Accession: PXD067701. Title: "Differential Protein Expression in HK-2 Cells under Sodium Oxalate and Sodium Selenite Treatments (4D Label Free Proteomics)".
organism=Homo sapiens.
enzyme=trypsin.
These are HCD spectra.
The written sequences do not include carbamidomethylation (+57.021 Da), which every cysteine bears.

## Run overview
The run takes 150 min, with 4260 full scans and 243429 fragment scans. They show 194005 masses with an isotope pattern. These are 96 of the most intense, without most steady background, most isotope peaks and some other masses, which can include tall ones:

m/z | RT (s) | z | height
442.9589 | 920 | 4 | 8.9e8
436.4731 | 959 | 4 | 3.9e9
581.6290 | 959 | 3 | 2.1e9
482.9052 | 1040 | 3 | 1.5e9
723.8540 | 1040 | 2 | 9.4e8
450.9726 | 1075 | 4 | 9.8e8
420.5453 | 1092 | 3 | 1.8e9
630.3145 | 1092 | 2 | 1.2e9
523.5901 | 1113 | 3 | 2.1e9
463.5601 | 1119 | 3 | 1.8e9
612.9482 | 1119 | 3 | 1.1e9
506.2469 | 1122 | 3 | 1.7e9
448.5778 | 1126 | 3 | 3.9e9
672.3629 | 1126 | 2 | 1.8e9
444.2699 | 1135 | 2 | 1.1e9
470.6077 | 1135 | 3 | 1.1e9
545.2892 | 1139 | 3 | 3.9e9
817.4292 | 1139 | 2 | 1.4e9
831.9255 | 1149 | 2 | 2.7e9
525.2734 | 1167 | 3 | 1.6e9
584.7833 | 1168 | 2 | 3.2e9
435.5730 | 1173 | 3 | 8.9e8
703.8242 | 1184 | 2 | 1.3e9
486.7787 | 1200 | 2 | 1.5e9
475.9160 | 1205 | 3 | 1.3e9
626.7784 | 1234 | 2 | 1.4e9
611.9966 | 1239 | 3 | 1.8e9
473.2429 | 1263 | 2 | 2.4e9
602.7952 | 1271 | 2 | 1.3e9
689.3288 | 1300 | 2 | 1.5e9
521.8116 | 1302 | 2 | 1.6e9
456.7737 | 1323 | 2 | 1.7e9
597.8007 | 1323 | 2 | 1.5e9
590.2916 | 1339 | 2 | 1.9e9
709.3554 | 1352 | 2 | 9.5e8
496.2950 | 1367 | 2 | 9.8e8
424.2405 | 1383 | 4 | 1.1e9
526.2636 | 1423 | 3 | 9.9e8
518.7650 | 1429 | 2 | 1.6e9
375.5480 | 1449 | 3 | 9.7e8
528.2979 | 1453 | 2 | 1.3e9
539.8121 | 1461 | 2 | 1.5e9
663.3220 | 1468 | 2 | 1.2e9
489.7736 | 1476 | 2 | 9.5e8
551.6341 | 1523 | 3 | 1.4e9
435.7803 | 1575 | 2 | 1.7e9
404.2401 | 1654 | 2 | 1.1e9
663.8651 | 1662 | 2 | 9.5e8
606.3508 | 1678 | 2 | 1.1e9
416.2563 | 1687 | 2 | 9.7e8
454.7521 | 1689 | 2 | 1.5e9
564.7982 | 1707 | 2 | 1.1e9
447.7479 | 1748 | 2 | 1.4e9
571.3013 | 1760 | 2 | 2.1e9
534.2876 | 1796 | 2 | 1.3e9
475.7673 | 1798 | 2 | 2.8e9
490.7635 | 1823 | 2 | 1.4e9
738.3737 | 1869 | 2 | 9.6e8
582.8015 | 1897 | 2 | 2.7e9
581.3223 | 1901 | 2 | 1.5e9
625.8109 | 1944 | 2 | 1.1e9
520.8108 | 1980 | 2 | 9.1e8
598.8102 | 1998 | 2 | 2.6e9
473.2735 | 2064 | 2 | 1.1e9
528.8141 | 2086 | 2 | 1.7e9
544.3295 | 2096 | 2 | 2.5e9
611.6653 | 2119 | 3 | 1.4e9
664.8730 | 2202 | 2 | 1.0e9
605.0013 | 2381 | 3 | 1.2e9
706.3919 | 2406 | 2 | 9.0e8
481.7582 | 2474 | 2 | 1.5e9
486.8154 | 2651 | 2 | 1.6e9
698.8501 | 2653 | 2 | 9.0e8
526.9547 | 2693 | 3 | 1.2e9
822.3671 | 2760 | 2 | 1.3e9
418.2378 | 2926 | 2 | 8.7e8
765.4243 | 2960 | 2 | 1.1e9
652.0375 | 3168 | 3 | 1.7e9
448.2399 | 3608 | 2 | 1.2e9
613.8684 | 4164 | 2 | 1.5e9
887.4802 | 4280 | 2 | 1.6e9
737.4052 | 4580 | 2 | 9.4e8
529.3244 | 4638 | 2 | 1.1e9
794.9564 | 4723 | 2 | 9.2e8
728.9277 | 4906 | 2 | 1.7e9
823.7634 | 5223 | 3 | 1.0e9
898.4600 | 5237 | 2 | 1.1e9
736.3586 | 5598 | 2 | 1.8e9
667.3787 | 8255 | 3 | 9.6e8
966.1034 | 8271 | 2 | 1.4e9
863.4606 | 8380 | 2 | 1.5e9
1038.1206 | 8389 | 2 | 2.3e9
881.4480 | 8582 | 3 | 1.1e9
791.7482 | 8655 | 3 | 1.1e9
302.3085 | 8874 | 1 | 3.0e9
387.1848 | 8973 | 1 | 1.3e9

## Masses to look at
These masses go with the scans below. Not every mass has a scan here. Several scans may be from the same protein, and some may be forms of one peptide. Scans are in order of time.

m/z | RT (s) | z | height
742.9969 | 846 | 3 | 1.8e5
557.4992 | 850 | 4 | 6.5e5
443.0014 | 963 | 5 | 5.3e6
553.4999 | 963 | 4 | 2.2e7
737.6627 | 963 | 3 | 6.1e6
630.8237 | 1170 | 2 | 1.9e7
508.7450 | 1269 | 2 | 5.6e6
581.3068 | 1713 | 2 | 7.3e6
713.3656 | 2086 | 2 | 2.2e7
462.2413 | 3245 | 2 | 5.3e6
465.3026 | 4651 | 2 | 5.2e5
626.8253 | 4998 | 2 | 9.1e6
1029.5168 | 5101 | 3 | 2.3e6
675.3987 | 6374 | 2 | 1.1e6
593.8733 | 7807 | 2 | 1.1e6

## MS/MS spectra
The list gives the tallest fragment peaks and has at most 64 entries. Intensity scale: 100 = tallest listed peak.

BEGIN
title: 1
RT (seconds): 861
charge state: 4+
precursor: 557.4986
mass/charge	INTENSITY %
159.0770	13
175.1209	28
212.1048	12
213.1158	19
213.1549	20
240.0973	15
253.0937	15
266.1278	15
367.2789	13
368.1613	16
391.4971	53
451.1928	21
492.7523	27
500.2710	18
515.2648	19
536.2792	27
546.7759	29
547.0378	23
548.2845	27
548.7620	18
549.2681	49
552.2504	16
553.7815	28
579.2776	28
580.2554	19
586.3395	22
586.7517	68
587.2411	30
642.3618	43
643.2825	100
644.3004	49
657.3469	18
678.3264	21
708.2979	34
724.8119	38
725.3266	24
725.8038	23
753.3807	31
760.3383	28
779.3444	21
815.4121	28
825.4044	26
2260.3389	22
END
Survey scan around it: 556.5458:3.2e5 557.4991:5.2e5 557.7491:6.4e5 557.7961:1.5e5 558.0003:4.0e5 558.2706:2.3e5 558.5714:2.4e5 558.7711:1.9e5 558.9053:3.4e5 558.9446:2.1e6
Likeliest peptide: HQHMHDRDDLYAEQM[Oxidation]ER (strong, 90%)
What each peak is: [(175.1209, "y(1)"), (451.1928, "y(3)"), (708.2979, "y(5)"), (779.3444, "y(6)"), (266.1278, "b(2)"), (586.7517, "b(9)++"), (391.4971, "b(9)+++"), (643.2825, "b(10)++"), (724.8119, "b(11)++"), (760.3383, "b(12)++"), (515.2648, "y(4)-CH4SO")]

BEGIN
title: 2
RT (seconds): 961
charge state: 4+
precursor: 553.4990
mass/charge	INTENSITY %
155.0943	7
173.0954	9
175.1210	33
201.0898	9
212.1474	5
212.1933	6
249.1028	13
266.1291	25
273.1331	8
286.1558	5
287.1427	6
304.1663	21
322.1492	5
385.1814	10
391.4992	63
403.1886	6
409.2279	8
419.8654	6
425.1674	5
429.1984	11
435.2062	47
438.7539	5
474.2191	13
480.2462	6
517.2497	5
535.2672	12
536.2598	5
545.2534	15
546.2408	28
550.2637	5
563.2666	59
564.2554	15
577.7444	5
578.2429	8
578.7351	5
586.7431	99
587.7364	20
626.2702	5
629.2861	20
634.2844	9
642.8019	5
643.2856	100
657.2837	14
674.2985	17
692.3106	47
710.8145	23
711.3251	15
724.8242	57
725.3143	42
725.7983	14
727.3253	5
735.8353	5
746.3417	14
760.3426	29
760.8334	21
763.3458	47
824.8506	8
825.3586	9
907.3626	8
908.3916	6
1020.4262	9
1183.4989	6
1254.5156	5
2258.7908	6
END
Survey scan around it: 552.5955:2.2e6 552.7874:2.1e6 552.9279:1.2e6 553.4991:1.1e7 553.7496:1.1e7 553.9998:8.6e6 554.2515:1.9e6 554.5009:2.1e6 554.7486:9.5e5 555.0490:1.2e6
Relative to scan 1, the neutral mass is about 16.00 Da lighter. Recurring here: scan 1's b(2), b(9)++, b(9)+++, b(10)++, b(11)++, b(12)++ and y(1). Moved by the same mass: that scan's y(5) to 692.3106, y(6) to 763.3458.
Likeliest peptide: HQHMHDRDDLYAEQMER (very strong, 99%)
What each peak is: [(175.1210, "y(1)"), (304.1663, "y(2)"), (435.2062, "y(3)"), (563.2666, "y(4)"), (692.3106, "y(5)"), (763.3458, "y(6)"), (266.1291, "b(2)"), (403.1886, "b(3)"), (586.7431, "b(9)++"), (391.4992, "b(9)+++"), (643.2856, "b(10)++"), (429.1984, "b(10)+++"), (724.8242, "b(11)++"), (760.3426, "b(12)++"), (824.8506, "b(13)++"), (286.1558, "y(2)-H2O"), (287.1427, "y(2)-NH3"), (545.2534, "y(4)-H2O"), (546.2408, "y(4)-NH3"), (273.1331, "y(4)-H2O++"), (674.2985, "y(5)-H2O"), (908.3916, "y(7)-H2O"), (626.2702, "y(10)-H2O++"), (249.1028, "b(2)-NH3"), (385.1814, "b(3)-H2O"), (577.7444, "b(9)-H2O++"), (634.2844, "b(10)-H2O++"), (173.0954, "internal AE-CO"), (201.0898, "internal AE"), (825.3586, "b(13)++ isotope")]

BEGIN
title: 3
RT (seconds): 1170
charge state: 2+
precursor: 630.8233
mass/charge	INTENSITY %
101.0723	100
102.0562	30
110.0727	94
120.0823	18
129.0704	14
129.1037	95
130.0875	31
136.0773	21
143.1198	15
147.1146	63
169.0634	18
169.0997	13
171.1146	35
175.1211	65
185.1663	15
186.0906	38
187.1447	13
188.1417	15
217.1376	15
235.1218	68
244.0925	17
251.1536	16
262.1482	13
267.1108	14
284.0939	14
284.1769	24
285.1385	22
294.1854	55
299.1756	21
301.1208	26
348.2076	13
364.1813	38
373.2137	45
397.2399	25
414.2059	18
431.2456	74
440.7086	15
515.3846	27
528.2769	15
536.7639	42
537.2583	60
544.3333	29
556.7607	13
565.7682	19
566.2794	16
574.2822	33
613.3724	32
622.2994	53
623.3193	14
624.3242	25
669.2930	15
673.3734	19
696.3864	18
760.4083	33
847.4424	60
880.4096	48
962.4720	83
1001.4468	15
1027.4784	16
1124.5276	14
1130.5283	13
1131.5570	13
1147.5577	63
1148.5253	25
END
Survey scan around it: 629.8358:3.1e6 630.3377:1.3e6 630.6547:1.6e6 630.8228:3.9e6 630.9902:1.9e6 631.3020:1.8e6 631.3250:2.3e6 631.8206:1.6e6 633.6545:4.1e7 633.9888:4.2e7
Likeliest peptide: IGQDSSEIHFK (very strong, 99%)
What each peak is: [(147.1146, "y(1)"), (294.1854, "y(2)"), (431.2456, "y(3)"), (544.3333, "y(4)"), (673.3734, "y(5)"), (760.4083, "y(6)"), (847.4424, "y(7)"), (962.4720, "y(8)"), (1147.5577, "y(10)"), (574.2822, "y(10)++"), (171.1146, "b(2)"), (299.1756, "b(3)"), (414.2059, "b(4)"), (129.1037, "y(1)-H2O"), (130.0875, "y(1)-NH3"), (536.7639, "y(9)-H2O++"), (537.2583, "y(9)-NH3++"), (1130.5283, "y(10)-NH3"), (565.7682, "y(10)-NH3++"), (143.1198, "a(2)"), (186.0906, "internal GQ"), (251.1536, "internal IH"), (285.1385, "internal HF"), (301.1208, "internal GQD"), (101.0723, "Q immonium"), (102.0562, "E immonium"), (110.0727, "H immonium"), (120.0823, "F immonium")]

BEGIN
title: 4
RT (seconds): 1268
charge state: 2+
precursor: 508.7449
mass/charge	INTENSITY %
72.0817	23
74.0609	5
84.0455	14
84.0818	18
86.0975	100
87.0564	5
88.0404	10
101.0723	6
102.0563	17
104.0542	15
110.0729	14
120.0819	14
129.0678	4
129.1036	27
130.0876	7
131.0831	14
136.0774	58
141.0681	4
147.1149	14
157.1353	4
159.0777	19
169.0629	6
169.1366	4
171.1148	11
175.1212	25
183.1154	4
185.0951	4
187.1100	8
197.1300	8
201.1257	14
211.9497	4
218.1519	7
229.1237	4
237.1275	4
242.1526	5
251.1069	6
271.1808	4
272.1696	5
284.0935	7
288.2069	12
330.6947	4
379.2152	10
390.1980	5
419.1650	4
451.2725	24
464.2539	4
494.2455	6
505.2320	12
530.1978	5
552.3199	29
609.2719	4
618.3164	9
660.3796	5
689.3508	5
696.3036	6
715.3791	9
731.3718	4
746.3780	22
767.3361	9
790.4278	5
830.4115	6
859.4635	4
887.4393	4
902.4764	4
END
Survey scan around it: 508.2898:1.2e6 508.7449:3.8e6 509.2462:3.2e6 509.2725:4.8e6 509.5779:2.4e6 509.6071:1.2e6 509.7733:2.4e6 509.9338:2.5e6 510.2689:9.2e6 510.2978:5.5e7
Likeliest peptide: EGDYTYLR (very strong, 99%)
What each peak is: [(175.1212, "y(1)"), (288.2069, "y(2)"), (451.2725, "y(3)"), (552.3199, "y(4)"), (715.3791, "y(5)"), (830.4115, "y(6)"), (887.4393, "y(7)"), (271.1808, "y(2)-NH3"), (169.0629, "b(2)-H2O"), (284.0935, "b(3)-H2O"), (102.0563, "a(1)"), (159.0777, "a(2)"), (74.0609, "T immonium"), (84.0455, "E-H2O immonium"), (86.0975, "L/I immonium"), (88.0404, "D immonium"), (136.0774, "Y immonium")]

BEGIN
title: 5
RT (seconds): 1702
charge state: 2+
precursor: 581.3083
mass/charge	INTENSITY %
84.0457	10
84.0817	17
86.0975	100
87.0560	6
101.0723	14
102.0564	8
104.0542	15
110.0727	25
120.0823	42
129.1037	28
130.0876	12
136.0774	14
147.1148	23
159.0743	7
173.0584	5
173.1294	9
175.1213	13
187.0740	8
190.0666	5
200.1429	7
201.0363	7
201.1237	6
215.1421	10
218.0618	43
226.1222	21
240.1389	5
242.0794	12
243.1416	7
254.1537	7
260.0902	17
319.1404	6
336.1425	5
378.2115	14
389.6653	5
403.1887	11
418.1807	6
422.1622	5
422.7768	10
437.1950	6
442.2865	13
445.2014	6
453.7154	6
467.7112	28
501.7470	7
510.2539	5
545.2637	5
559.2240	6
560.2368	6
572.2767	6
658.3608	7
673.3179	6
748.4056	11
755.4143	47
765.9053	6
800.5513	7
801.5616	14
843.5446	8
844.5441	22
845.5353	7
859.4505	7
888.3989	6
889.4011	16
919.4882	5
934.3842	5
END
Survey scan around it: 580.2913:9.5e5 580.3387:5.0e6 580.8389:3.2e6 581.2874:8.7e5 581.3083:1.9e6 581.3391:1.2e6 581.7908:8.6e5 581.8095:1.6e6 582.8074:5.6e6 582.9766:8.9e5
Likeliest peptide: unassigned

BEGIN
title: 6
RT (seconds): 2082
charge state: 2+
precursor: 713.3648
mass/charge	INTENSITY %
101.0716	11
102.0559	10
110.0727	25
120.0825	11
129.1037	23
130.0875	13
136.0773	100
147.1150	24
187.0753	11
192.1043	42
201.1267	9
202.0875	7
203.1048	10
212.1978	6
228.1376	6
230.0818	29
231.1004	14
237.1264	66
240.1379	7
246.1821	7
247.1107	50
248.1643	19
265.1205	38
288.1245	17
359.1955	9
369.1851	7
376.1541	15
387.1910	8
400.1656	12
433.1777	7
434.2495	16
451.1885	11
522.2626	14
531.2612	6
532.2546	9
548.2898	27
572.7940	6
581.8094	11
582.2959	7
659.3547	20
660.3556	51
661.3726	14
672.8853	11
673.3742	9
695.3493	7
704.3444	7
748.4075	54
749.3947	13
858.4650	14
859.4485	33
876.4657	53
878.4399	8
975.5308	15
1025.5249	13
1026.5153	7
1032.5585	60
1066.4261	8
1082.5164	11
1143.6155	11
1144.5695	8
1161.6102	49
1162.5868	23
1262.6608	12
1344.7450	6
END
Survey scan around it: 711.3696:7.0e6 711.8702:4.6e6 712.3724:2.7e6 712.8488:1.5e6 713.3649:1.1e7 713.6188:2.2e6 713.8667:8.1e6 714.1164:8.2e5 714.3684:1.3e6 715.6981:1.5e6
Likeliest peptide: YTEGVQSLNWTK (very strong, 99%)
What each peak is: [(147.1150, "y(1)"), (248.1643, "y(2)"), (434.2495, "y(3)"), (548.2898, "y(4)"), (661.3726, "y(5)"), (748.4075, "y(6)"), (876.4657, "y(7)"), (975.5308, "y(8)"), (1032.5585, "y(9)"), (1161.6102, "y(10)"), (1262.6608, "y(11)"), (265.1205, "b(2)"), (451.1885, "b(4)"), (878.4399, "b(8)"), (129.1037, "y(1)-H2O"), (130.0875, "y(1)-NH3"), (531.2612, "y(4)-NH3"), (858.4650, "y(7)-H2O"), (859.4485, "y(7)-NH3"), (1143.6155, "y(10)-H2O"), (1144.5695, "y(10)-NH3"), (572.7940, "y(10)-NH3++"), (247.1107, "b(2)-H2O"), (376.1541, "b(3)-H2O"), (433.1777, "b(4)-H2O"), (532.2546, "b(5)-H2O"), (237.1264, "a(2)"), (704.3444, "prec-H2O++"), (187.0753, "internal EG"), (201.1267, "internal SL"), (203.1048, "internal TE-CO"), (228.1376, "internal VQ"), (231.1004, "internal TE"), (288.1245, "internal TEG"), (387.1910, "internal TEGV"), (101.0716, "Q immonium"), (102.0559, "E immonium"), (136.0773, "Y immonium")]

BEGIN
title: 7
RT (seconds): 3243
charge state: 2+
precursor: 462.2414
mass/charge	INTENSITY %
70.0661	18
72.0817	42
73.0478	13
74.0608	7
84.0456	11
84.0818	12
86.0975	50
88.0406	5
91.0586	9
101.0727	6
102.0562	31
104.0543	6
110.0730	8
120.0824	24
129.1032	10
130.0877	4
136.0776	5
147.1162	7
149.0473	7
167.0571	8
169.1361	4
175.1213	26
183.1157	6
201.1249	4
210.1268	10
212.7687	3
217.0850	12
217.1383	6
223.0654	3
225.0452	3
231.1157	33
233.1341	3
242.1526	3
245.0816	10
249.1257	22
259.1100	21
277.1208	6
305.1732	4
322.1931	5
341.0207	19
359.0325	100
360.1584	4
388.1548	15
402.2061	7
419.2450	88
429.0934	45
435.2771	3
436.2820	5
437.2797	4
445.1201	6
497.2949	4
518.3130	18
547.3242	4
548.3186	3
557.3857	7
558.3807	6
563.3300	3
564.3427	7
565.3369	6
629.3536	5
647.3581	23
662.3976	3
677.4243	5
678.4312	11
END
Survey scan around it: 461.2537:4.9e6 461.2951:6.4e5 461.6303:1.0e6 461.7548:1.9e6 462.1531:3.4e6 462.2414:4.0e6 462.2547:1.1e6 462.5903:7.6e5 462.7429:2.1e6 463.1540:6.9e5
Likeliest peptide: EFEVPFR (very strong, 99%)
What each peak is: [(175.1213, "y(1)"), (322.1931, "y(2)"), (419.2450, "y(3)"), (518.3130, "y(4)"), (647.3581, "y(5)"), (277.1208, "b(2)"), (629.3536, "y(5)-H2O"), (259.1100, "b(2)-H2O"), (388.1548, "b(3)-H2O"), (102.0562, "a(1)"), (249.1257, "a(2)"), (70.0661, "P immonium"), (72.0817, "V immonium"), (84.0456, "E-H2O immonium"), (120.0824, "F immonium")]

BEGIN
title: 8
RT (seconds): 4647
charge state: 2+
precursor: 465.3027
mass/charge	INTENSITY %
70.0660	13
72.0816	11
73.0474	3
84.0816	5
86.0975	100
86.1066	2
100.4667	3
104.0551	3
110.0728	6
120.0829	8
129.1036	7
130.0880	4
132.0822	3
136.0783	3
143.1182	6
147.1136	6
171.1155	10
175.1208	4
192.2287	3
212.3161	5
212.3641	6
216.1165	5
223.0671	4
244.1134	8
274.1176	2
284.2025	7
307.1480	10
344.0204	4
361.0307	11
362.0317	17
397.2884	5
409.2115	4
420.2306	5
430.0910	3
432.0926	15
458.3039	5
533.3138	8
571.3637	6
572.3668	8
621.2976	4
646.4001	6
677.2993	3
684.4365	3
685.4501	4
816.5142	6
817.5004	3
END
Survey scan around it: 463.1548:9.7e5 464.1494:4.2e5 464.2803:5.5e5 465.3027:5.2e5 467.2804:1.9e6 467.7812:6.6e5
Likeliest peptide: IGLLLICK (very strong, 99%)
What each peak is: [(147.1136, "y(1)"), (307.1480, "y(2)"), (420.2306, "y(3)"), (533.3138, "y(4)"), (646.4001, "y(5)"), (816.5142, "y(7)"), (171.1155, "b(2)"), (284.2025, "b(3)"), (397.2884, "b(4)"), (129.1036, "y(1)-H2O"), (130.0880, "y(1)-NH3"), (143.1182, "a(2)"), (84.0816, "K-NH3 immonium"), (86.0975, "L/I immonium")]

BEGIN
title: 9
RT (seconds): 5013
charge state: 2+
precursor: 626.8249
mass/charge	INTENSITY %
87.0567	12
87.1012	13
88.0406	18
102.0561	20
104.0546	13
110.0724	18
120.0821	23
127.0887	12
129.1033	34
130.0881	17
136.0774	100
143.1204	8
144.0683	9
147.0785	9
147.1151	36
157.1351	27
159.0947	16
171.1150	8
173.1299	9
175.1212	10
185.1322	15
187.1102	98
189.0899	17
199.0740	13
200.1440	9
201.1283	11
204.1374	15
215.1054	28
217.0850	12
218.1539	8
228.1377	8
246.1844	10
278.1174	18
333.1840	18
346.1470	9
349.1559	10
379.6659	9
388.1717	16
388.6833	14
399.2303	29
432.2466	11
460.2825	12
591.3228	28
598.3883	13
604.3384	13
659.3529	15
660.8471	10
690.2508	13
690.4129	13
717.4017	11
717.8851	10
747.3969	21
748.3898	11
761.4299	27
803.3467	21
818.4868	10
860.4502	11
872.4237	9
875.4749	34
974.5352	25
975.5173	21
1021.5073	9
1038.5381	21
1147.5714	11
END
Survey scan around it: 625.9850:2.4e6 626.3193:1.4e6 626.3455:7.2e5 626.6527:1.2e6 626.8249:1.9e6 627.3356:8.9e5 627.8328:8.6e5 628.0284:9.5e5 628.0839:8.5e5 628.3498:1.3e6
Likeliest peptide: DVYNAVMDVVK (very strong, 99%)
What each peak is: [(147.1151, "y(1)"), (246.1844, "y(2)"), (460.2825, "y(4)"), (591.3228, "y(5)"), (761.4299, "y(7)"), (875.4749, "y(8)"), (1038.5381, "y(9)"), (215.1054, "b(2)"), (129.1033, "y(1)-H2O"), (130.0881, "y(1)-NH3"), (1021.5073, "y(9)-NH3"), (88.0406, "a(1)"), (187.1102, "a(2)"), (346.1470, "internal VMD"), (349.1559, "internal YNA"), (87.0567, "N immonium"), (104.0546, "M immonium"), (136.0774, "Y immonium")]

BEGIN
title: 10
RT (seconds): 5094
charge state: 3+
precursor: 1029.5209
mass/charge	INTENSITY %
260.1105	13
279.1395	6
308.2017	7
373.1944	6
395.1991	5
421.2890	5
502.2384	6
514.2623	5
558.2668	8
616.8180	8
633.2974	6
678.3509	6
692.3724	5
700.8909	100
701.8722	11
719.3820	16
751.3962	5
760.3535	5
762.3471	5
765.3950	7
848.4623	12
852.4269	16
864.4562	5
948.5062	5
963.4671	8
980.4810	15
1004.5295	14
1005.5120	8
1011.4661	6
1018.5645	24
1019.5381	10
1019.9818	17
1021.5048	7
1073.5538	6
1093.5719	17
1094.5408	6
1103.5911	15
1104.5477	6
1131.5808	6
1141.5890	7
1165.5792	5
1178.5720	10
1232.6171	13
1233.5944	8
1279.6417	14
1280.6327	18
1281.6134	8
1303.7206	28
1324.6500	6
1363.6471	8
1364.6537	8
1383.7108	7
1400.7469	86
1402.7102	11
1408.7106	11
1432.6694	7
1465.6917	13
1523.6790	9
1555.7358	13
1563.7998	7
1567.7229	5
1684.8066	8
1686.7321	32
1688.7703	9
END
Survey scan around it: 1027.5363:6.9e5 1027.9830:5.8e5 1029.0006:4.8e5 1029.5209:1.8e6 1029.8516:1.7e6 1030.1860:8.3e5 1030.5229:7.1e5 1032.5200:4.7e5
Likeliest peptide: KYLAGADPSTVEMCYPPIIQSGGNYNLK (strong, 90%)
What each peak is: [(765.3950, "y(7)"), (852.4269, "y(8)"), (980.4810, "y(9)"), (1093.5719, "y(10)"), (1303.7206, "y(12)"), (1400.7469, "y(13)"), (700.8909, "y(13)++"), (1563.7998, "y(14)"), (719.3820, "b(7)"), (1103.5911, "b(11)"), (1232.6171, "b(12)"), (616.8180, "b(12)++"), (1363.6471, "b(13)"), (1523.6790, "b(14)"), (762.3471, "b(14)++"), (1686.7321, "b(15)"), (963.4671, "y(9)-NH3"), (1383.7108, "y(13)-NH3"), (692.3724, "y(13)-NH3++"), (1364.6537, "b(13) isotope")]

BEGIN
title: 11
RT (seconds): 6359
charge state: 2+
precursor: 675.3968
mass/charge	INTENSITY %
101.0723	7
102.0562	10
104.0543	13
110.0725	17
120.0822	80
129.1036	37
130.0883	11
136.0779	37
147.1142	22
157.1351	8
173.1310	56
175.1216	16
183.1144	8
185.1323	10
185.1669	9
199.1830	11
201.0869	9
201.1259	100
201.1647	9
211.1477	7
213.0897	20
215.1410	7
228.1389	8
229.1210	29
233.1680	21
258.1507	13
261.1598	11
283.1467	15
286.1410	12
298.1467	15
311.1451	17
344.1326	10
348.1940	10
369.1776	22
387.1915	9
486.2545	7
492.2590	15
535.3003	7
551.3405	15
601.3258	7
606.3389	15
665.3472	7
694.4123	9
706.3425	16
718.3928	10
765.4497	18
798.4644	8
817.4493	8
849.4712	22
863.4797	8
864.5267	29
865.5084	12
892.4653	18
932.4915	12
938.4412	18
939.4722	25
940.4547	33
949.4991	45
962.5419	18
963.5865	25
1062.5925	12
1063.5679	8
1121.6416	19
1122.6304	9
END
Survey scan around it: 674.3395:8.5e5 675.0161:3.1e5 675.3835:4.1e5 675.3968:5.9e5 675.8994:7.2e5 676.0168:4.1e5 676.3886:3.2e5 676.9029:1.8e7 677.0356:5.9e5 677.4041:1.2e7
Likeliest peptide: DISAVVAYTIAVK (very strong, 99%)
What each peak is: [(147.1142, "y(1)"), (694.4123, "y(6)"), (765.4497, "y(7)"), (864.5267, "y(8)"), (963.5865, "y(9)"), (1121.6416, "y(11)"), (229.1210, "b(2)"), (387.1915, "b(4)"), (486.2545, "b(5)"), (129.1036, "y(1)-H2O"), (130.0883, "y(1)-NH3"), (369.1776, "b(4)-H2O"), (201.1259, "a(2)"), (136.0779, "Y immonium")]

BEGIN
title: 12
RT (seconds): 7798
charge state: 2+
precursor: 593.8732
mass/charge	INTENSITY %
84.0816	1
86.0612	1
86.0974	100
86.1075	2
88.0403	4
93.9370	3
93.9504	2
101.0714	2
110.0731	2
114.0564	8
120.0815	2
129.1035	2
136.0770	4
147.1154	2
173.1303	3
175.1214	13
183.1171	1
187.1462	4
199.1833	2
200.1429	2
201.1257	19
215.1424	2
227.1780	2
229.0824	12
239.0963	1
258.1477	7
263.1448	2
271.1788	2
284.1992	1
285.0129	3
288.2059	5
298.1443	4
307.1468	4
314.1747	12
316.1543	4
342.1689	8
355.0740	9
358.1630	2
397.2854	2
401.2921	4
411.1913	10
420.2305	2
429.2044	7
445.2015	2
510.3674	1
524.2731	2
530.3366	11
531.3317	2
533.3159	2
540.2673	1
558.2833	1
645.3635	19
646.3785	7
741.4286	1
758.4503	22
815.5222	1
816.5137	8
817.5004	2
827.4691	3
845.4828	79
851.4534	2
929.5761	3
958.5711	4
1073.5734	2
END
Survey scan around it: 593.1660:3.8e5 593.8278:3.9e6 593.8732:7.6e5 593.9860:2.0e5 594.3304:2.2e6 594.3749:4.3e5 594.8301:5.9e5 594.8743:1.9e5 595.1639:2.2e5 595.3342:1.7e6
Compared with scan 8, the neutral mass is about 257.14 Da heavier. Recurring here: scan 8's y(1), y(2), y(3), y(4) and y(7).
Likeliest peptide: SGLIGLLLICK (moderate, 70%); anything else (very weak, 30%)
What each peak is: [(147.1154, "y(1)"), (307.1468, "y(2)"), (420.2305, "y(3)"), (533.3159, "y(4)"), (816.5137, "y(7)"), (929.5761, "y(8)"), (258.1477, "b(3)"), (129.1035, "y(1)-H2O"), (284.1992, "internal GLI"), (397.2854, "internal LIGL"), (84.0816, "K-NH3 immonium"), (86.0974, "L/I immonium")]

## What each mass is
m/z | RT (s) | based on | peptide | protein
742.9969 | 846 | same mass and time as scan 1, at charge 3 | HQHMHDRDDLYAEQM[Oxidation]ER | SUPT16H
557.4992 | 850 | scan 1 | HQHMHDRDDLYAEQM[Oxidation]ER | SUPT16H
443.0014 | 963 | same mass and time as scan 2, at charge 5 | HQHMHDRDDLYAEQMER | SUPT16H
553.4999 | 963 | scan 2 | HQHMHDRDDLYAEQMER | SUPT16H
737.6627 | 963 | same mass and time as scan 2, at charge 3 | HQHMHDRDDLYAEQMER | SUPT16H
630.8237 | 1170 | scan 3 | IGQDSSEIHFK | SUMO1 (or a close relative)
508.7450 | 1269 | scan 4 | EGDYTYLR | SUPT16H
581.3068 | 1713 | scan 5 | unlabelled | -
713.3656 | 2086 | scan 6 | YTEGVQSLNWTK | SUPT16H
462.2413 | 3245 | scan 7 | EFEVPFR | SUPT16H
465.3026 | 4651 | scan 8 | IGLLLICK | F5
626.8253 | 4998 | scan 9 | DVYNAVMDVVK | SUPT16H
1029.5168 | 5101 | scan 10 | KYLAGADPSTVEMCYPPIIQSGGNYNLK | SUPT16H
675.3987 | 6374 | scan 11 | DISAVVAYTIAVK | SUPT16H
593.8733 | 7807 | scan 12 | SGLIGLLLICK (uncertain) | F5, if the peptide is right

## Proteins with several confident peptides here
- Scans 1, 2, 4, 6, 7, 9, 10 and 11: 7 peptides of FACT complex subunit SPT16 (SUPT16H, Q9Y5B9). These scans cover residues 163-175, 229-256, 324-334, 562-569, 754-770, 796-802 and 893-904 of its 1047 residues.